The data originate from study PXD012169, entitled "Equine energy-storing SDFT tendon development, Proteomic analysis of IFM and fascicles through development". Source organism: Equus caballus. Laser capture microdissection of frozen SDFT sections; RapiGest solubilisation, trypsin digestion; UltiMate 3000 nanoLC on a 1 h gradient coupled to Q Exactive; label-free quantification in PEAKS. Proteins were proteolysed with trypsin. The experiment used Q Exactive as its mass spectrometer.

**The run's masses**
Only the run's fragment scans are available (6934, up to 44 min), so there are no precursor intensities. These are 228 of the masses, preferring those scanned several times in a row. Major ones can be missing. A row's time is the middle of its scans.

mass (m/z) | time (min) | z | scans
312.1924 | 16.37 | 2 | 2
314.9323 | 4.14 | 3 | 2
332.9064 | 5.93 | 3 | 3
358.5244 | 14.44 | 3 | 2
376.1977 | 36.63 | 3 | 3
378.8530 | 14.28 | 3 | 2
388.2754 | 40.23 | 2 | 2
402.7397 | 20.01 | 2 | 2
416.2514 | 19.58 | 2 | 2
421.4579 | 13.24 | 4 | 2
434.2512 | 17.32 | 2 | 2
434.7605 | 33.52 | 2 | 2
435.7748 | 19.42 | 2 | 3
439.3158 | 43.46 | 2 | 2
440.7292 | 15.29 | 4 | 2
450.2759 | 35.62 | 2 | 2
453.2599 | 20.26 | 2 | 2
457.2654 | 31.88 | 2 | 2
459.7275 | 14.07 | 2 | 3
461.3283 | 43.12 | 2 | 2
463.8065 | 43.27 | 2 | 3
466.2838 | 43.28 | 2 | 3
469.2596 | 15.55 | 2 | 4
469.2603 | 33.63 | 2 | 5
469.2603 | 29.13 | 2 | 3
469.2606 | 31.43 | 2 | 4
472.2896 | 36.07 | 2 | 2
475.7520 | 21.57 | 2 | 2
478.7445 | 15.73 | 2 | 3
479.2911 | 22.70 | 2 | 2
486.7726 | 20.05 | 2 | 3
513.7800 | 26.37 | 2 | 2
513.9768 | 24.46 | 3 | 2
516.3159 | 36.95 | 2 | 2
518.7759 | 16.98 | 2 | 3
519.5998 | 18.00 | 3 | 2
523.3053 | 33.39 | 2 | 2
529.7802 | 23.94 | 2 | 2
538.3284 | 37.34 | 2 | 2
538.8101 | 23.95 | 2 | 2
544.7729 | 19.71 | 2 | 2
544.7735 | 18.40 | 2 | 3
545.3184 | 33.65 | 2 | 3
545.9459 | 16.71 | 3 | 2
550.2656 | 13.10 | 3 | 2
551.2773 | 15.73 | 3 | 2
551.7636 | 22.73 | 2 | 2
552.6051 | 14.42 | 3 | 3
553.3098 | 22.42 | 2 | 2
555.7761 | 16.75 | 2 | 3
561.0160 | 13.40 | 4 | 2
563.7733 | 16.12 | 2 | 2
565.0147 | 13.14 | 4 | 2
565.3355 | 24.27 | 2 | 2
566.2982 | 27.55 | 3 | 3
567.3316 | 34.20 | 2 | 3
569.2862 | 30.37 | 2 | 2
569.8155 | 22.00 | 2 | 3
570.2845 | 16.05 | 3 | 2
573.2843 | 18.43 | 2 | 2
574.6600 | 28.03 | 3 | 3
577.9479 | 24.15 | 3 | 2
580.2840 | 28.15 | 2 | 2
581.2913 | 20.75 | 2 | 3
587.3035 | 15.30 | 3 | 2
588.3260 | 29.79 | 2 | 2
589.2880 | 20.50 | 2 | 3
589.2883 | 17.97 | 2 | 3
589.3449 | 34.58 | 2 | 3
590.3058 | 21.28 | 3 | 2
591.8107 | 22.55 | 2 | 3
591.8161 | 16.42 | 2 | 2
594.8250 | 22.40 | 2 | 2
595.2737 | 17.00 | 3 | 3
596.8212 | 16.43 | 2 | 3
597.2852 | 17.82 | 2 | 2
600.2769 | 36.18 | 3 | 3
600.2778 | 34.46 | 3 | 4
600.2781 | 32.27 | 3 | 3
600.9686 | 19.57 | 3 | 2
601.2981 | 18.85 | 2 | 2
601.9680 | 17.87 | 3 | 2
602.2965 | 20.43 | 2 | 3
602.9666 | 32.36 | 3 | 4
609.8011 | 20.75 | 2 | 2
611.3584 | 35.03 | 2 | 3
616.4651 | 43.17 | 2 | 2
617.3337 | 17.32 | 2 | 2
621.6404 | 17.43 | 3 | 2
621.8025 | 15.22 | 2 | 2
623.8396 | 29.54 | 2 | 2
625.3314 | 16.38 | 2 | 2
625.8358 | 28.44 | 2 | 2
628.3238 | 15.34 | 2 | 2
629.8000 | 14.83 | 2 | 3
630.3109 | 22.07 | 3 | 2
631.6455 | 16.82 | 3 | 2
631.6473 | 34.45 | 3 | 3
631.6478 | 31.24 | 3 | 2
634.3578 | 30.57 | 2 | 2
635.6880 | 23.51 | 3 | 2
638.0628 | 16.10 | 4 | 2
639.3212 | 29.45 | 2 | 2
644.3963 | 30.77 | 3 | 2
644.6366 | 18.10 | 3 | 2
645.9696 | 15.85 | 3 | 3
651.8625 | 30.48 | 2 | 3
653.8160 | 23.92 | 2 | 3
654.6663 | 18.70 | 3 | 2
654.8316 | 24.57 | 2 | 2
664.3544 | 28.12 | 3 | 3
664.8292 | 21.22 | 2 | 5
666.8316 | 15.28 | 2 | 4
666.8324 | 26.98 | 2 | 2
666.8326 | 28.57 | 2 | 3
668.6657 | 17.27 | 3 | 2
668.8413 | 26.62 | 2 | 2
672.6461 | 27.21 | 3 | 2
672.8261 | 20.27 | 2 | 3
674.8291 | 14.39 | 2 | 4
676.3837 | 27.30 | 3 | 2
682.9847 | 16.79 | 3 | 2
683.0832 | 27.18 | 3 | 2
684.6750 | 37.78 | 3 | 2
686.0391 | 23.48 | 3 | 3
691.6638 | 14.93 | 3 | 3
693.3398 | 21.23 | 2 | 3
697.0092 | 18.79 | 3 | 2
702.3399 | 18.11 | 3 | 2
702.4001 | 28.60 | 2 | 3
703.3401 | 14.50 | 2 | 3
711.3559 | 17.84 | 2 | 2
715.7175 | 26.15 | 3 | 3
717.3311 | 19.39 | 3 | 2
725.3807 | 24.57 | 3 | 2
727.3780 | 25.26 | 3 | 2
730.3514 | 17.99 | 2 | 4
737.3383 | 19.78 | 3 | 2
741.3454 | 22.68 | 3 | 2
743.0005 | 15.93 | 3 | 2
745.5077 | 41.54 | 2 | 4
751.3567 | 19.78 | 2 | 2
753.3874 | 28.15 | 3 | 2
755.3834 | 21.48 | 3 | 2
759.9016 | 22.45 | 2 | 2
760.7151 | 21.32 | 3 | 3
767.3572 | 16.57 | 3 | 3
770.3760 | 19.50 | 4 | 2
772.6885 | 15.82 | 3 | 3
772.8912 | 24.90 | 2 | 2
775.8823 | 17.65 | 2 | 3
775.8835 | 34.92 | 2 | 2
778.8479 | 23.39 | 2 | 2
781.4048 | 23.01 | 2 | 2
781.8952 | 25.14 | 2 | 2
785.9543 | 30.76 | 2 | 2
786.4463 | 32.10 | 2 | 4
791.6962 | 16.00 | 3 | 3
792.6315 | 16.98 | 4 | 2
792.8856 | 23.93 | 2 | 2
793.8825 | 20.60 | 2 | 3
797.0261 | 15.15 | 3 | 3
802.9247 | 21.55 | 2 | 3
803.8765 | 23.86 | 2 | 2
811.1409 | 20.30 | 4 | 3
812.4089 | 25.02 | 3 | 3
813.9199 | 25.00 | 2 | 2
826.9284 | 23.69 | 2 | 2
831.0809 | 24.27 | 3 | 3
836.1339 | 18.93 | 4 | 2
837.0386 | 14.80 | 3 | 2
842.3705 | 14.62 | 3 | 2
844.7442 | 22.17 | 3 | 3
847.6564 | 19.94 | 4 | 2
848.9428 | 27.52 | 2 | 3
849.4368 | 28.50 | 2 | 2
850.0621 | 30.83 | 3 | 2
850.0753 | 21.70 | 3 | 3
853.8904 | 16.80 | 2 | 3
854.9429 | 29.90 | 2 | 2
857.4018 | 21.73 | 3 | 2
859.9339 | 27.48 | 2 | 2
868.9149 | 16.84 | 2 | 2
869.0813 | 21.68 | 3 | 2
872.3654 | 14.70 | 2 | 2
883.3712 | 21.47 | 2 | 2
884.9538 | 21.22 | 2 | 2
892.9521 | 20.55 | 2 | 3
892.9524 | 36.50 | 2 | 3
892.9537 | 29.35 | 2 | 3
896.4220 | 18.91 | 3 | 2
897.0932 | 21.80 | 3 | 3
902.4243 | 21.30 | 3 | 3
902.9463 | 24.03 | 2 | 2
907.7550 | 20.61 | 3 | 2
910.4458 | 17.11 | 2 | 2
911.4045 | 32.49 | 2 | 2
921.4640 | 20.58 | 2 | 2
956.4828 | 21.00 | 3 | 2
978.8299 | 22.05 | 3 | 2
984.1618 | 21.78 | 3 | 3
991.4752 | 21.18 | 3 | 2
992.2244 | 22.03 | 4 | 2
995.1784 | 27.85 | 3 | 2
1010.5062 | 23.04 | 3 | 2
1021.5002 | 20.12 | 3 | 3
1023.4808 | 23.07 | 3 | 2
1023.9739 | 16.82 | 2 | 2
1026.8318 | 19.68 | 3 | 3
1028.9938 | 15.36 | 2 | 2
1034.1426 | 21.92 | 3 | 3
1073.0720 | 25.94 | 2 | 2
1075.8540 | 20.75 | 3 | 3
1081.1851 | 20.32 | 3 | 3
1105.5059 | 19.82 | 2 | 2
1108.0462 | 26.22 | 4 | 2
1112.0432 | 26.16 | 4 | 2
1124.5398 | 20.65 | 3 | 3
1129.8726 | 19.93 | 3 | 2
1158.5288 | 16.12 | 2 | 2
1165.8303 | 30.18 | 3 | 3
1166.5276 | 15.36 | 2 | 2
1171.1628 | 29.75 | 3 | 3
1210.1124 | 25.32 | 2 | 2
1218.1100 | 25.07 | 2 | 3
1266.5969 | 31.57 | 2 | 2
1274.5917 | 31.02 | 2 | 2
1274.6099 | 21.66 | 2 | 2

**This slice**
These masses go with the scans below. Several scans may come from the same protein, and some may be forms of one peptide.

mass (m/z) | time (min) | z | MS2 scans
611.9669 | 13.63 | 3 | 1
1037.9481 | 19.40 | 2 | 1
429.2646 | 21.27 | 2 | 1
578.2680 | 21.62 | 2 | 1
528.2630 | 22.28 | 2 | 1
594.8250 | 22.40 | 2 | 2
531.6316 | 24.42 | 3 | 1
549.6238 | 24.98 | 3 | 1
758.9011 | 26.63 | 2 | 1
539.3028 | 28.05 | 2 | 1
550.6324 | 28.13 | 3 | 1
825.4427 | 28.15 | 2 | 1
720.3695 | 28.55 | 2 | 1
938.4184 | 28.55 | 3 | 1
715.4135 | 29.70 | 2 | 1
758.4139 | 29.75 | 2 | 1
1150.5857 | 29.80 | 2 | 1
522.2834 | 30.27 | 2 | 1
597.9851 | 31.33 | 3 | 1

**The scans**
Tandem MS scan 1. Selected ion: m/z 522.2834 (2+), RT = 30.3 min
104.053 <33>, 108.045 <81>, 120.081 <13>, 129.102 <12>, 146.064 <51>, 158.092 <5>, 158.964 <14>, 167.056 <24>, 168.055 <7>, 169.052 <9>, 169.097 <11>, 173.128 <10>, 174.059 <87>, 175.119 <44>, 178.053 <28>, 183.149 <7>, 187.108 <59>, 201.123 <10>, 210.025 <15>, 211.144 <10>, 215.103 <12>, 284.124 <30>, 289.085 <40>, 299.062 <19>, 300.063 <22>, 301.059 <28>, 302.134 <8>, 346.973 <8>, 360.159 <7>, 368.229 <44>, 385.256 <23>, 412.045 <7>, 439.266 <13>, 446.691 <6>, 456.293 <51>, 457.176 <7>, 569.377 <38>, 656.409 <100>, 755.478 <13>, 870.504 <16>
Fragment annotation: {"y1 +R": 175.119, "y3 +PL": 385.256, "y4 +A": 456.293, "y5 +I": 569.377, "y6 +S": 656.409, "y7 +V": 755.478, "y8 +D": 870.504, "b1 +[+42.0106]-M": 174.059, "b2 +D": 289.085, "y1-NH3": 158.092, "y3-NH3": 368.229, "y4-NH3": 439.266, "b4-H2O": 457.176, "a1": 146.064, "a3": 360.159, "int AP": 169.097, "int SI-CO": 173.128, "int PL-CO": 183.149, "int VS": 187.108, "int SI": 201.123, "int PL": 211.144, "int DV": 215.103, "int DVS-H2O": 284.124, "int DVS": 302.134, "immonium M": 104.053}
Likeliest peptide: [+42.0106]-MDVSIAPLR, 99%
Source protein: PRA1 family protein (ARL6IP5, K9KB55)

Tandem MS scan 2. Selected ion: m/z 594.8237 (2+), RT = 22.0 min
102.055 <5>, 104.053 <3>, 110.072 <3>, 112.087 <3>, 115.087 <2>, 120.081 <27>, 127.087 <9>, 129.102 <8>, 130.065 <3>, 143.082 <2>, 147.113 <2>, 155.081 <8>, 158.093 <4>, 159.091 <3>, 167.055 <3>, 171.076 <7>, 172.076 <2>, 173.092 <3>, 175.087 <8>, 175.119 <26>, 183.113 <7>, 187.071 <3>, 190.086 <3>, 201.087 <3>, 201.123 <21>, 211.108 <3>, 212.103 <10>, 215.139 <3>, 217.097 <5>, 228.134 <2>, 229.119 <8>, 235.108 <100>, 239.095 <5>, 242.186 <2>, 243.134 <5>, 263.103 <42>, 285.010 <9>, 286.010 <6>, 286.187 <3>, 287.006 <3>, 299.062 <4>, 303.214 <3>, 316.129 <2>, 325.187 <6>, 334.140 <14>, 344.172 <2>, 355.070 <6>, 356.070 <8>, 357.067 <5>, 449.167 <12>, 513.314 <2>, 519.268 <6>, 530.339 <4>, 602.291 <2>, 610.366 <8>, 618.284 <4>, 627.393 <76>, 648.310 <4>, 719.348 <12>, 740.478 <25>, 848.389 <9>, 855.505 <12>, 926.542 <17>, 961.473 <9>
Fragment annotation: {"y1 +R": 175.119, "y2 +K": 303.214, "y4 +NL": 530.339, "y5 +P": 627.393, "y6 +I": 740.478, "y7 +D": 855.505, "y8 +A": 926.542, "b2 +DF": 263.103, "b3 +A": 334.140, "b4 +D": 449.167, "y1-NH3": 158.093, "y2-NH3": 286.187, "y4-NH3": 513.314, "y5-NH3": 610.366, "b3-H2O": 316.129, "a2": 235.108, "int AD": 187.071, "int DI-CO": 201.123, "int PN": 212.103, "int NL": 228.134, "int DI": 229.119, "int LK": 242.186, "int IPN": 325.187, "immonium R-NH3": 112.087, "immonium F": 120.081}
Likeliest peptide: DFADIPNLKR, 99%
Source protein: Mimecan (OGN, F6PVJ6)

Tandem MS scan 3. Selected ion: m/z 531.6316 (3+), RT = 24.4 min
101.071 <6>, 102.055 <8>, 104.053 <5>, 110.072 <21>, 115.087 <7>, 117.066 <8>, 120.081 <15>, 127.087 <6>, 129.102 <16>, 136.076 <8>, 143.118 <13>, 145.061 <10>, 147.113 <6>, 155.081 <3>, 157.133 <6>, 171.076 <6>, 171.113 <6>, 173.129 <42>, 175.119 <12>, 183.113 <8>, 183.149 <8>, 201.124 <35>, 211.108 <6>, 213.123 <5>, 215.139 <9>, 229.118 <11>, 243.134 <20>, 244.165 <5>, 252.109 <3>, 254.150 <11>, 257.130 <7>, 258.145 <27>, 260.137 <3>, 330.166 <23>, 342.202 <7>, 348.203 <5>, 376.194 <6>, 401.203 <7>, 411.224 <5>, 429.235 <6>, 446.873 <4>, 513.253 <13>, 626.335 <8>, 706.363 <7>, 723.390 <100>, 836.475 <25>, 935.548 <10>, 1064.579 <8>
Fragment annotation: {"y1 +R": 175.119, "y3 +NS": 376.194, "y4 +H": 513.253, "y4 2+": 257.130, "y5 +L": 626.335, "y6 +P": 723.390, "y7 +L": 836.475, "y8 +V": 935.548, "y9 +E": 1064.579, "b2 +SG": 145.061, "b3 +L": 258.145, "y6-NH3": 706.363, "a2": 117.066, "int GL-CO": 143.118, "int GL": 171.113, "int SL-CO": 173.129, "int SL-H2O": 183.113, "int SL": 201.124, "int EV-H2O": 211.108, "int LE-CO": 215.139, "int EV": 229.118, "int LE": 243.134, "int HN": 252.109, "int SLE": 330.166, "int LEV": 342.202, "int PLH": 348.203, "int ASLE": 401.203, "int SLEV": 429.235, "immonium E": 102.055, "immonium H": 110.072}
Likeliest peptide: SGLASLEVLPLHNSR, 99%
Source protein: Inter-alpha-trypsin inhibitor heavy chain 5 (ITIH5, F6QBB1)

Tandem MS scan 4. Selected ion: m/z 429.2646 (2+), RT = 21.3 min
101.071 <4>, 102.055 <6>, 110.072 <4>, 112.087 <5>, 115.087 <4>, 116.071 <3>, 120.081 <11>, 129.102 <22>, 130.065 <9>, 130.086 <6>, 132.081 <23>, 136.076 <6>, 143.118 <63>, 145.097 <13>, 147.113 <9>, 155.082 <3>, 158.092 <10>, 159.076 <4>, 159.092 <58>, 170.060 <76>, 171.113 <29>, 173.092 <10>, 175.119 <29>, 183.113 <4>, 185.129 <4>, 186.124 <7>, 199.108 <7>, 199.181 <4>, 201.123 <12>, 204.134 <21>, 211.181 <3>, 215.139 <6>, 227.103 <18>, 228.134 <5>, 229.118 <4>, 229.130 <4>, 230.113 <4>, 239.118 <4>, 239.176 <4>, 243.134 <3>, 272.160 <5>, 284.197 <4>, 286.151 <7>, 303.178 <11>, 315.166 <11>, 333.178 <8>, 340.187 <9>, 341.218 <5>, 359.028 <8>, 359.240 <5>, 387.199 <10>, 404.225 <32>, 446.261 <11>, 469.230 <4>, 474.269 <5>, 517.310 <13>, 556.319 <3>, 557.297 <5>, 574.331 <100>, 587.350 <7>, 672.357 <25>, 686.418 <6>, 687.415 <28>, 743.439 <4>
Fragment annotation: {"y1 +R": 175.119, "y2 +Q": 303.178, "y3 +T": 404.225, "y4 +L": 517.310, "y5 +G": 574.331, "y6 +L": 687.415, "b2 +AV": 171.113, "b3 +L": 284.197, "b4 +G": 341.218, "y1-NH3": 158.092, "y2-NH3": 286.151, "y3-NH3": 387.199, "y5-H2O": 556.319, "a2": 143.118, "int LT": 215.139, "int TQ": 230.113, "immonium Q": 101.071, "immonium R-NH3": 112.087}
Likeliest peptide: AVLGLTQR, 99%
Source protein: Partner and localizer of BRCA2 (PALB2, A0A9L0TP04)
Further peaks fit a co-eluting peptide: TAVLDAIR (2+, m/z 429.76): b2 173.092, b3 272.160, y3 359.240, y4 474.269, y5 587.350, y6 686.418

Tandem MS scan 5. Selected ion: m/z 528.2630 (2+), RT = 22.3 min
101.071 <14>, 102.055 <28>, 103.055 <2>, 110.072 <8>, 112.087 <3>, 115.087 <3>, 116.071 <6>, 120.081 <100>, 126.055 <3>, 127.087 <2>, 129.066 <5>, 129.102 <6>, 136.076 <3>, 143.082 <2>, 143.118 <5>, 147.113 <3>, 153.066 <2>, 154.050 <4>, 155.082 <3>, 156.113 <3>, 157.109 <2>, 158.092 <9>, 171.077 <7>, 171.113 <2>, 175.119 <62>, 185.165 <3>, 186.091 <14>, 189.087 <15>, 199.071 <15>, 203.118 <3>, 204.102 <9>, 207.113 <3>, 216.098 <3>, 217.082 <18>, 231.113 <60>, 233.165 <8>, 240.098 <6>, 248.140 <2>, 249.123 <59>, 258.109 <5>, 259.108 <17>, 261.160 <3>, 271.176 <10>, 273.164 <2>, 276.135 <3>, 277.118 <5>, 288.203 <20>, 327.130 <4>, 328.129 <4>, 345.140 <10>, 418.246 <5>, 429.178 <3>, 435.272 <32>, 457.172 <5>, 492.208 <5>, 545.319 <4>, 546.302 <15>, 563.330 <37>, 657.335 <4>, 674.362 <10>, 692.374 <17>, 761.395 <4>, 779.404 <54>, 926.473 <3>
Fragment annotation: {"y1 +R": 175.119, "y2 +I": 288.203, "y3 +F": 435.272, "y4 +Q": 563.330, "y5 +E": 692.374, "y6 +S": 779.404, "y7 +F": 926.473, "b2 +EF": 277.118, "y1-H2O": 157.109, "y1-NH3": 158.092, "y2-NH3": 271.176, "y3-NH3": 418.246, "y4-H2O": 545.319, "y4-NH3": 546.302, "y5-H2O": 674.362, "y6-H2O": 761.395, "b2-H2O": 259.108, "a1": 102.055, "a2": 249.123, "int SE-CO": 189.087, "int SE-H2O": 199.071, "int SE": 217.082, "int FI-CO": 233.165, "int EQ-H2O": 240.098, "int QF-CO": 248.140, "int EQ": 258.109, "int FI": 261.160, "int QF": 276.135, "int SEQ-H2O": 327.130, "int SEQ": 345.140, "int FSEQ": 492.208, "immonium Q": 101.071, "immonium R-NH3": 112.087, "immonium F": 120.081}
Likeliest peptide: EFSEQFIR, 99%
Source protein: Collagen alpha-1(XXI) chain (COL21A1, F6S2J9)

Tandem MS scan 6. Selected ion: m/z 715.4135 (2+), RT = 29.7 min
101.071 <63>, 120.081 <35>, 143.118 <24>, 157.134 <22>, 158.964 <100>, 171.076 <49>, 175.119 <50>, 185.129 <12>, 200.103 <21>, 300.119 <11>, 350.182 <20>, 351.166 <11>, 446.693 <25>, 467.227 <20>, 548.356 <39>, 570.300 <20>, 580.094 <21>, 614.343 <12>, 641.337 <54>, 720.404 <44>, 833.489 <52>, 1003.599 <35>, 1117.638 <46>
Fragment annotation: {"y1 +R": 175.119, "y4 +FIL": 548.356, "y6 +GD": 720.404, "y7 +L": 833.489, "y9 +GI": 1003.599, "y10 +N": 1117.638, "b2 +IA": 185.129, "y11-H2O 2+": 614.343, "b5-NH3": 467.227, "a2": 157.134, "int AQ": 200.103, "immonium Q": 101.071, "immonium F": 120.081}
Likeliest peptide: IAQNGILGDFILR, 99%
Source protein: Inter-alpha-trypsin inhibitor heavy chain 5 (ITIH5, F6QBB1)

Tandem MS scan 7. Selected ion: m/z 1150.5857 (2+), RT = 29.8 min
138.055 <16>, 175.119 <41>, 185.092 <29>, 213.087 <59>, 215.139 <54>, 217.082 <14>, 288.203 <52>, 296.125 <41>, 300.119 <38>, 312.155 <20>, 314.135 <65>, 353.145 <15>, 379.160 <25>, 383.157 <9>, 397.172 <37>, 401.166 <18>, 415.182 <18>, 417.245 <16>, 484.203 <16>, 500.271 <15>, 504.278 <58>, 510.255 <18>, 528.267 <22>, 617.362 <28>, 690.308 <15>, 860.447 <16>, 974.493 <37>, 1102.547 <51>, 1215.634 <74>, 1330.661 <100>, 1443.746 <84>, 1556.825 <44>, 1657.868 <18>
Fragment annotation: {"y1 +R": 175.119, "y2 +L": 288.203, "y3 +E": 417.245, "y4 +S": 504.278, "y5 +I": 617.362, "y7 +NE": 860.447, "y8 +N": 974.493, "y9 +Q": 1102.547, "y10 +L": 1215.634, "y11 +D": 1330.661, "y12 +L": 1443.746, "y13 +L": 1556.825, "y14 +T": 1657.868, "b3-H2O": 312.155, "a2": 215.139, "int SP": 185.092, "int PD": 213.087, "int DT": 217.082, "int PDT-H2O": 296.125, "int SPD": 300.119, "int PDT": 314.135, "int SPDT": 401.166, "int PDTT": 415.182, "int PDTTL": 528.267}
Likeliest peptide: EISPDTTLLDLQNNEISELR, 99%
Source protein: Biglycan (BGN, O46403)

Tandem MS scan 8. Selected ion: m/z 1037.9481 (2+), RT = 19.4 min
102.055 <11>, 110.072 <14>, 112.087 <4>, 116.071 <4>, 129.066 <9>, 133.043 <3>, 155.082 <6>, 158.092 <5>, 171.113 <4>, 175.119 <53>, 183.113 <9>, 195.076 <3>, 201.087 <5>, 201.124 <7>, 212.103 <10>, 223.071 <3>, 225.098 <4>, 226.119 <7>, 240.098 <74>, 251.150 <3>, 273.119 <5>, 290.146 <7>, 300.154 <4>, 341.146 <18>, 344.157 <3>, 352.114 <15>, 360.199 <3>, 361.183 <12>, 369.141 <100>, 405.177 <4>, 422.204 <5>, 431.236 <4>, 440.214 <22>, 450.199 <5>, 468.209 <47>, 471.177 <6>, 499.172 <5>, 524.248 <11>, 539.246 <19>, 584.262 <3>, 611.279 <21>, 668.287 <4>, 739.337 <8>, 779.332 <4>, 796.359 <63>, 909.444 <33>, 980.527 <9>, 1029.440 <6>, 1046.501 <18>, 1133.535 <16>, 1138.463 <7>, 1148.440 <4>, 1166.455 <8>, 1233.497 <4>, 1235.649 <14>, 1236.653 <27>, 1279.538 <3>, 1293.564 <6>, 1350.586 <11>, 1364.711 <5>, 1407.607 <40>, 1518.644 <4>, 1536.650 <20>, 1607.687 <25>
Fragment annotation: none made
Likeliest peptide: not identified

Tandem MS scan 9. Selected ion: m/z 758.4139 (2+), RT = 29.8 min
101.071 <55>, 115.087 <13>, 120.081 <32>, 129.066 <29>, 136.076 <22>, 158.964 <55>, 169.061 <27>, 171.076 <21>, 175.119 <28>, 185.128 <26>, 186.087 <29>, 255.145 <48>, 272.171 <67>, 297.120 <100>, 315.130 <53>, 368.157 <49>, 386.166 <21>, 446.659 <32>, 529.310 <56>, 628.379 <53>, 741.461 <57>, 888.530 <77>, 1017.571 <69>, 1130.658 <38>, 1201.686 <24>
Fragment annotation: {"y1 +R": 175.119, "y2 +P": 272.171, "y5 +ASV": 529.310, "y6 +V": 628.379, "y7 +L": 741.461, "y8 +F": 888.530, "y9 +E": 1017.571, "y10 +L": 1130.658, "y11 +A": 1201.686, "b3 +EGQ": 315.130, "b4 +A": 386.166, "y2-NH3": 255.145, "b2-H2O": 169.061, "b3-H2O": 297.120, "b4-H2O": 368.157, "int AL": 185.128, "int GQ": 186.087, "immonium Q": 101.071, "immonium F": 120.081}
Likeliest peptide: EGQALEFLVASVPR, 99%
Source protein: Laminin subunit beta 2 (LAMB2, F7BK38)

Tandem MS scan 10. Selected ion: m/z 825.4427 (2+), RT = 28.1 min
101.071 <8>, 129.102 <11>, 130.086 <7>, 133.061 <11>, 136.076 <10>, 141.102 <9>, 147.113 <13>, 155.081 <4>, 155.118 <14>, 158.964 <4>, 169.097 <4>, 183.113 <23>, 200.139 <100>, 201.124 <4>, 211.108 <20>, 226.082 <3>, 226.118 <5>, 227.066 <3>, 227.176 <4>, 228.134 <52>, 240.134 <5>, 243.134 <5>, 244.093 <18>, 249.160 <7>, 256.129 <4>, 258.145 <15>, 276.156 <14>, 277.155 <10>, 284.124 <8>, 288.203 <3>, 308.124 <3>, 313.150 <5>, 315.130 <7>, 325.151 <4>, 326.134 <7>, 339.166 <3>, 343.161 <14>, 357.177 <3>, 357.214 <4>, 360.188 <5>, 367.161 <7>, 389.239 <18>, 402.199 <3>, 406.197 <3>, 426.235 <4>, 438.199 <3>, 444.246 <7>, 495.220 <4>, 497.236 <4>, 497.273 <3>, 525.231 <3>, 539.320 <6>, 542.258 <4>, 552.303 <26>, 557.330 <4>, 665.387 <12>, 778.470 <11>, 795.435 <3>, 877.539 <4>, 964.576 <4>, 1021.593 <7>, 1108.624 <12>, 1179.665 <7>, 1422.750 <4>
Fragment annotation: {"y1 +K": 147.113, "y2 +E": 276.156, "y3 +L": 389.239, "y4 +Y": 552.303, "y5 +L": 665.387, "y6 +L": 778.470, "y7 +V": 877.539, "y8 +S": 964.576, "y9 +G": 1021.593, "y10 +S": 1108.624, "y11 +A": 1179.665, "y13 +DQ": 1422.750, "b2 +NL": 228.134, "b3 +D": 343.161, "b5 +QA": 542.258, "y1-H2O": 129.102, "y1-NH3": 130.086, "y2-H2O": 258.145, "b2-NH3": 211.108, "b3-H2O": 325.151, "b3-NH3": 326.134, "b5-NH3": 525.231, "a2": 200.139, "int LL": 227.176, "int LE": 243.134, "int DQ": 244.093, "int LY-CO": 249.160, "int LY": 277.155, "int DQA": 315.130, "int LDQ": 357.177, "int GSVL": 357.214, "int YLE": 406.197, "immonium Q": 101.071, "immonium Y": 136.076}
Likeliest peptide: NLDQASGSVLLYLEK, 99%
Source protein: Adiponectin D (ADID, A0A9R1SF53)

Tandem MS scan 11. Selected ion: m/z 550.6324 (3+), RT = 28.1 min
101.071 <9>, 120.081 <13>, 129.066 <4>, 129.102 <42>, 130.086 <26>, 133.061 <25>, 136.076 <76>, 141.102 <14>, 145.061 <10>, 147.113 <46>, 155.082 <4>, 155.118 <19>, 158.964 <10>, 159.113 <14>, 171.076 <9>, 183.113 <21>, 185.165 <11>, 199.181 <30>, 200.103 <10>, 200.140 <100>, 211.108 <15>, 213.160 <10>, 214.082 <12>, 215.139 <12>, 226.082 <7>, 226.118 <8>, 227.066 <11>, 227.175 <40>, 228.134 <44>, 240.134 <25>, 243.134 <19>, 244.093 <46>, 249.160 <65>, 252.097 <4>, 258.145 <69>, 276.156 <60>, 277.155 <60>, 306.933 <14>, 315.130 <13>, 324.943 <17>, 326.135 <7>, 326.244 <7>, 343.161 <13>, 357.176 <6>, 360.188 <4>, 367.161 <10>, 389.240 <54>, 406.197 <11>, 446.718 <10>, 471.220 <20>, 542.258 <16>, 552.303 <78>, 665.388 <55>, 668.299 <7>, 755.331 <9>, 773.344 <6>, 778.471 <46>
Same neutral mass as scan 10, at another charge and at about the same time. The peaks in common include that scan's b3, b5, y1, y2, y3, y4, y5 and y6.
Fragment annotation: {"y1 +K": 147.113, "y2 +E": 276.156, "y3 +L": 389.240, "y4 +Y": 552.303, "y5 +L": 665.388, "y6 +L": 778.471, "b2 +NL": 228.134, "b3 +D": 343.161, "b4 +Q": 471.220, "b5 +A": 542.258, "b8 +SGS": 773.344, "y1-H2O": 129.102, "y1-NH3": 130.086, "y2-H2O": 258.145, "b2-NH3": 211.108, "b3-NH3": 326.135, "b7-H2O": 668.299, "b8-H2O": 755.331, "a2": 200.140, "int SG": 145.061, "int VL-CO": 185.165, "int LL-CO": 199.181, "int QA": 200.103, "int VL": 213.160, "int LE-CO": 215.139, "int LL": 227.175, "int LE": 243.134, "int DQ": 244.093, "int LY-CO": 249.160, "int LY": 277.155, "int DQA": 315.130, "int VLL": 326.244, "int LDQ": 357.176, "int YLE": 406.197, "immonium Q": 101.071, "immonium Y": 136.076}
Likeliest peptide: NLDQASGSVLLYLEK, 99%
Source protein: Adiponectin D (ADID, A0A9R1SF53)

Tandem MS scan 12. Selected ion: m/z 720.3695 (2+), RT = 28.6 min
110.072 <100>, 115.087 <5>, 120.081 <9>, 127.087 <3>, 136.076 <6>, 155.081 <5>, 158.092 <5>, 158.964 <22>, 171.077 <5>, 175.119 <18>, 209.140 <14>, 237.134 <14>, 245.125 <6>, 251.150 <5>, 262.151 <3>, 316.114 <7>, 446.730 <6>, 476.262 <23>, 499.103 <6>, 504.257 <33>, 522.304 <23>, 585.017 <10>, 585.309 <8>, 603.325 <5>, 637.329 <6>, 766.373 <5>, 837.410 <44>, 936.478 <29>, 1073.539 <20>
Fragment annotation: {"y1 +R": 175.119, "y2 +S": 262.151, "y4 +FI": 522.304, "y5 +D": 637.329, "y6 +E": 766.373, "y7 +A": 837.410, "y8 +V": 936.478, "y9 +H": 1073.539, "b5": 504.257, "b6 +V": 603.325, "y1-NH3": 158.092, "y2-NH3": 245.125, "b6-H2O": 585.309, "a2": 155.081, "a5": 476.262, "int HV-CO": 209.140, "int HV": 237.134, "int LH": 251.150, "int AED": 316.114, "immonium H": 110.072, "immonium F": 120.081}
Likeliest peptide: [-17.0265]-QAALHVAEDFISR, 99%
Source protein: Macrophage-capping protein (CAPG, A0A3Q2H7R9)

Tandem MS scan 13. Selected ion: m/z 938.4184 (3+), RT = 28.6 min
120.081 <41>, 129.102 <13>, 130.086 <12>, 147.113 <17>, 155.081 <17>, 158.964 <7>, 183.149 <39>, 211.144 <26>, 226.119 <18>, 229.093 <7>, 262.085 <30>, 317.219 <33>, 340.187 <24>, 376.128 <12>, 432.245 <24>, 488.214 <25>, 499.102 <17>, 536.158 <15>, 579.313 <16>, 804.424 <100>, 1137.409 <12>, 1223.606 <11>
Fragment annotation: {"y1 +K": 147.113, "y3 +GL": 317.219, "y4 +D": 432.245, "y5 +F": 579.313, "y8 +PGA": 804.424, "y12": 1223.606, "b2 +NM[+15.9949]": 262.085, "b3 +N": 376.128, "b4 +C[+57.0215]": 536.158, "b10": 1137.409, "y1-H2O": 129.102, "y1-NH3": 130.086, "int PG": 155.081, "int PL-CO": 183.149, "int PL": 211.144, "int QP": 226.119, "int GGN": 229.093, "int PLE": 340.187, "int PGAFD": 488.214, "immonium F": 120.081}
Likeliest peptide: NM[+15.9949]NC[+57.0215]IEMGGNPLENSGFQPGAFDGLK, 90%
Source protein: Biglycan (BGN, O46403)

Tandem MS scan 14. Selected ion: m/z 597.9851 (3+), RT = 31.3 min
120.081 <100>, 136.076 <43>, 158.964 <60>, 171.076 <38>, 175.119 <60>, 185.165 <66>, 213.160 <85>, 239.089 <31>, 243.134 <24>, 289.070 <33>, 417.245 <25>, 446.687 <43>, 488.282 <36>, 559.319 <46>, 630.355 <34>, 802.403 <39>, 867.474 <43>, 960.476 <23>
Fragment annotation: {"y1 +R": 175.119, "y3 +LE": 417.245, "y4 +A": 488.282, "y5 +A": 559.319, "y6 +A": 630.355, "y8 +GD": 802.403, "y10 +SA": 960.476, "b2 +VL": 213.160, "a2": 185.165, "int LE": 243.134, "immonium F": 120.081}
Likeliest peptide: VLVLEMFSAGDAAALER, 99%
Source protein: Laminin subunit beta 2 (LAMB2, F7BK38)

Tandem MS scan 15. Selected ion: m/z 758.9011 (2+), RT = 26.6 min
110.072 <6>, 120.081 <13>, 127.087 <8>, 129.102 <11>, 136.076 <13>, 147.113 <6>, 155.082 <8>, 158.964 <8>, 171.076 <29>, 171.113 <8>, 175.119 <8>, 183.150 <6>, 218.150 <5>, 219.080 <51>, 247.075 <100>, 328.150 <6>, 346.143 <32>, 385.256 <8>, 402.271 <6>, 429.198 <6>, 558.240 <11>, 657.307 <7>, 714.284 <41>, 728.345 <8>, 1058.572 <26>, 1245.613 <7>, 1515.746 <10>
Fragment annotation: {"y1 +K": 147.113, "y2 +A": 218.150, "y4 +AL": 402.271, "y10": 1058.572, "b2 +DM": 247.075, "b3 +V": 346.143, "y1-H2O": 129.102, "a2": 219.080, "int VA": 171.113, "int PTE": 328.150, "int PTET": 429.198, "int PTETE": 558.240, "int PTETEV": 657.307}
Likeliest peptide: DMVLPTETEVALAK, 90%
Source protein: Microtubule-associated protein (MAP4, A0A3Q2LJQ0)

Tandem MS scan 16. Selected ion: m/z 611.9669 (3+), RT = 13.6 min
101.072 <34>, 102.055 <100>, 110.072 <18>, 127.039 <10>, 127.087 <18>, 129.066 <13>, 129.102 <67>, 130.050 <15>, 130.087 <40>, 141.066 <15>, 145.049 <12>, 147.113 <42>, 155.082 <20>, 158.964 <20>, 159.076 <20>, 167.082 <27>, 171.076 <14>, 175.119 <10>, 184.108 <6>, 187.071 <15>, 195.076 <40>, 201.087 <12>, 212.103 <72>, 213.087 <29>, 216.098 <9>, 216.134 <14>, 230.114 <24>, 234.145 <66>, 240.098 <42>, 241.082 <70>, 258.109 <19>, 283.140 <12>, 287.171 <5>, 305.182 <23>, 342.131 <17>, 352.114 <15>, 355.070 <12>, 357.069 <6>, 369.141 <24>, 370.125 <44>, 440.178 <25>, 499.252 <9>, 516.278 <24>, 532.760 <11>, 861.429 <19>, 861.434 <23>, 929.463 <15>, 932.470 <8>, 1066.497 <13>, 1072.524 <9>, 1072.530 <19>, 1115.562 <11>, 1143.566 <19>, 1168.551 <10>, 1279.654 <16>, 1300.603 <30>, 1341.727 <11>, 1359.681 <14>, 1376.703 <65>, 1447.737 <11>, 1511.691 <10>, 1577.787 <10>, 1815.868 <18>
Fragment annotation: {"y1 +K": 147.113, "y2 +S": 234.145, "y3 +A": 305.182, "y5 +PN": 516.278, "y9": 929.463, "y12 +GHR": 1279.654, "y13 +P": 1376.703, "y14 +A": 1447.737, "b2 +QE": 258.109, "y1-H2O": 129.102, "y1-NH3": 130.087, "y2-H2O": 216.134, "y3-H2O": 287.171, "y5-NH3": 499.252, "y13-NH3": 1359.681, "b2-H2O": 240.098, "b2-NH3": 241.082, "b3-H2O": 369.141, "b3-NH3": 370.125, "b4-H2O": 440.178, "b12-H2O": 1300.603, "b14-H2O": 1511.691, "a1": 101.072, "a2": 230.114, "int PG-CO": 127.087, "int AS-H2O": 141.066, "int PG": 155.082, "int AS": 159.076, "int NP-CO": 184.108, "int EA": 201.087, "int NP": 212.103, "int TN": 216.098, "int PNA": 283.140, "immonium E": 102.055, "immonium H": 110.072}
Likeliest peptide: QEEAPGHRPTTNPNASK, 99%
Source protein: Cysteine and glycine-rich protein 1 (CSRP1, A0A9L0TIP7)

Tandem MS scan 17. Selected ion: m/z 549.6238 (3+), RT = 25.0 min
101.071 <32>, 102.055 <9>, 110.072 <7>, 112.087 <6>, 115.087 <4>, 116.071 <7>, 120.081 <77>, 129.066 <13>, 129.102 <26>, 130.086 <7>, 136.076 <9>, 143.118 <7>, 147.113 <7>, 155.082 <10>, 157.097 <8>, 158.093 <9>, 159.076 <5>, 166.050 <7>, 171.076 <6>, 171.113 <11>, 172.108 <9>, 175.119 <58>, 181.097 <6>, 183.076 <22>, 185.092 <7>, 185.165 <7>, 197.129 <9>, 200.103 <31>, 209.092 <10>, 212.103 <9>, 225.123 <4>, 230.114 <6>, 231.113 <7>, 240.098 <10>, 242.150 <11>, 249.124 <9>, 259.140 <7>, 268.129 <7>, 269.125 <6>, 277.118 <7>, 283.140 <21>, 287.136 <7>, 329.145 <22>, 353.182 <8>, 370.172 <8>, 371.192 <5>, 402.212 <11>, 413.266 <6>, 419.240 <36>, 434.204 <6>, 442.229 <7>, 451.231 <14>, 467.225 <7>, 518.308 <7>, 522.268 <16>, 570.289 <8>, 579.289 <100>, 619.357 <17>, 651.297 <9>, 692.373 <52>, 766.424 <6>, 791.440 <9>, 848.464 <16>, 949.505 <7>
Fragment annotation: {"y1 +R": 175.119, "y3 +FE": 451.231, "y4 +A": 522.268, "y5 +G": 579.289, "y6 +L": 692.373, "y7 +V": 791.440, "y8 +G": 848.464, "y9 +T": 949.505, "b2 +AQ": 200.103, "b3 +E": 329.145, "b4 +L": 442.229, "b5 +Q": 570.289, "y1-NH3": 158.093, "y2-NH3": 287.136, "y3-NH3": 434.204, "b2-NH3": 183.076, "a2": 172.108, "int GA": 129.066, "int GV-CO": 129.102, "int LG-CO": 143.118, "int GV": 157.097, "int TG": 159.076, "int LG": 171.113, "int QT-H2O": 212.103, "int QT": 230.114, "int LQ": 242.150, "int FE-CO": 249.124, "int FE": 277.118, "int QEL-H2O": 353.182, "int QEL": 371.192, "immonium Q": 101.071, "immonium E": 102.055, "immonium R-NH3": 112.087, "immonium F": 120.081}
Likeliest peptide: AQELQQTGVLGAFER, 99%
Source protein: Laminin subunit beta 2 (LAMB2, F7BK38)

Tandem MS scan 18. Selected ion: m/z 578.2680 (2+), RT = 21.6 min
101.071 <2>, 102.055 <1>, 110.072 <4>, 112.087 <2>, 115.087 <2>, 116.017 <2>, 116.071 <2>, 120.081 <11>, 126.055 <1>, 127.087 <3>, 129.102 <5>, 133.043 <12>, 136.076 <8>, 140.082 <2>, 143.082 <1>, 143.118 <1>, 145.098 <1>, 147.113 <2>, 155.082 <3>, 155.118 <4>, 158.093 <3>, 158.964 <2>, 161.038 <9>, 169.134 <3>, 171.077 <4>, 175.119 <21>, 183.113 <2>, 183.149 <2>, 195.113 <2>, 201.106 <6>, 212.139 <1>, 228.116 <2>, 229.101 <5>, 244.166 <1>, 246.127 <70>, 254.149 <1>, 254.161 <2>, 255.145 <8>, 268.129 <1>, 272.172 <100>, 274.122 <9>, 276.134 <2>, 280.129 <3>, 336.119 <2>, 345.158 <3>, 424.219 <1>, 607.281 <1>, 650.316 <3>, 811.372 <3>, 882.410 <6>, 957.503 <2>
Fragment annotation: {"y1 +R": 175.119, "y2 +P": 272.172, "y5 +YGD": 607.281, "y7 +GF": 811.372, "y8 +A": 882.410, "b2 +C[+57.0215]I": 274.122, "b3 +A": 345.158, "y1-NH3": 158.093, "y2-H2O": 254.161, "y2-NH3": 255.145, "a1": 133.043, "a2": 246.127, "int AGF": 276.134, "int YGD": 336.119, "immonium R-NH3": 112.087, "immonium F": 120.081, "immonium Y": 136.076}
Likeliest peptide: C[+57.0215]IAGFYGDPR, 98%
Source protein: Laminin subunit beta 2 (LAMB2, F7BK38)

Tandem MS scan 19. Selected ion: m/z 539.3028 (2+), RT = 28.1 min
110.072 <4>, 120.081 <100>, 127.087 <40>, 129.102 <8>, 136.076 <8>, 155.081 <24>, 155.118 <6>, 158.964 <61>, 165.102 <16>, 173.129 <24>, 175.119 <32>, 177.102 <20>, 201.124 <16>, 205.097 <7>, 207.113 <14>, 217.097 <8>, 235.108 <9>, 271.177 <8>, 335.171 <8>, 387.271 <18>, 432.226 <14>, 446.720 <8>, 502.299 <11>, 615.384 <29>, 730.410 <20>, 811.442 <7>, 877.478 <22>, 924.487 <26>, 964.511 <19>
Fragment annotation: {"y1 +R": 175.119, "y3 +VI": 387.271, "y4 +D": 502.299, "y5 +L": 615.384, "y6 +D": 730.410, "y7 +F": 877.478, "y8 +S": 964.511, "b2 +LS": 201.124, "y2-NH3": 271.177, "a2": 173.129, "int SF-CO": 207.113, "int SF-H2O": 217.097, "int SF": 235.108, "immonium F": 120.081}
Likeliest peptide: LSFDLDVIR, 99%
Source protein: Multimerin-2 (MMRN2, F6SH74)

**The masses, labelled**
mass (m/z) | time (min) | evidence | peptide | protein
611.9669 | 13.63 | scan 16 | QEEAPGHRPTTNPNASK | CSRP1
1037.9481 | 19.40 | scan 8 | unknown | -
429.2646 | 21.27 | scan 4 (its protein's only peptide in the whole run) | AVLGLTQR | PALB2 (rests on one peptide)
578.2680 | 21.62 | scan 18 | C[+57.0215]IAGFYGDPR | LAMB2
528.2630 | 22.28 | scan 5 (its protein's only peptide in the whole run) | EFSEQFIR | COL21A1 (rests on one peptide)
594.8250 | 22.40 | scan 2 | DFADIPNLKR | OGN
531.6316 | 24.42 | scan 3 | SGLASLEVLPLHNSR | ITIH5
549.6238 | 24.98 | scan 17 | AQELQQTGVLGAFER | LAMB2
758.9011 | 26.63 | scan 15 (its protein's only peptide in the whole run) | DMVLPTETEVALAK | MAP4 (rests on one peptide)
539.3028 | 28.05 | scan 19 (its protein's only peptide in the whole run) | LSFDLDVIR | MMRN2 (rests on one peptide)
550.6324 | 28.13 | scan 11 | NLDQASGSVLLYLEK | ADID
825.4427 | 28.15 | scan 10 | NLDQASGSVLLYLEK | ADID
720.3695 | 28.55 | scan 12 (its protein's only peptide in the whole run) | [-17.0265]-QAALHVAEDFISR | CAPG (rests on one peptide)
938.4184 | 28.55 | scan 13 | NM[+15.9949]NC[+57.0215]IEMGGNPLENSGFQPGAFDGLK | BGN
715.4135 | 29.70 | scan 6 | IAQNGILGDFILR | ITIH5
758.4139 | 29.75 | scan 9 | EGQALEFLVASVPR | LAMB2
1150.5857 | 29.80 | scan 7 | EISPDTTLLDLQNNEISELR | BGN
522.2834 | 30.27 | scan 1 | [+42.0106]-MDVSIAPLR | ARL6IP5
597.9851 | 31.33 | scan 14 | VLVLEMFSAGDAAALER | LAMB2

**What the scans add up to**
- Scans 3 and 6: 2 peptides of Inter-alpha-trypsin inhibitor heavy chain 5 (ITIH5, F6QBB1). These scans cover residues 195-209 and 249-261 of its 939 residues.
- Scans 7 and 13: 2 peptides of Biglycan (BGN, O46403). These scans cover residues 91-110 and 188-213 of its 372 residues.
- Scans 9, 14, 17 and 18: 4 peptides of Laminin subunit beta 2 (LAMB2, F7BK38). These scans cover residues 642-655, 762-778, 946-955 and 1253-1267 of its 1836 residues.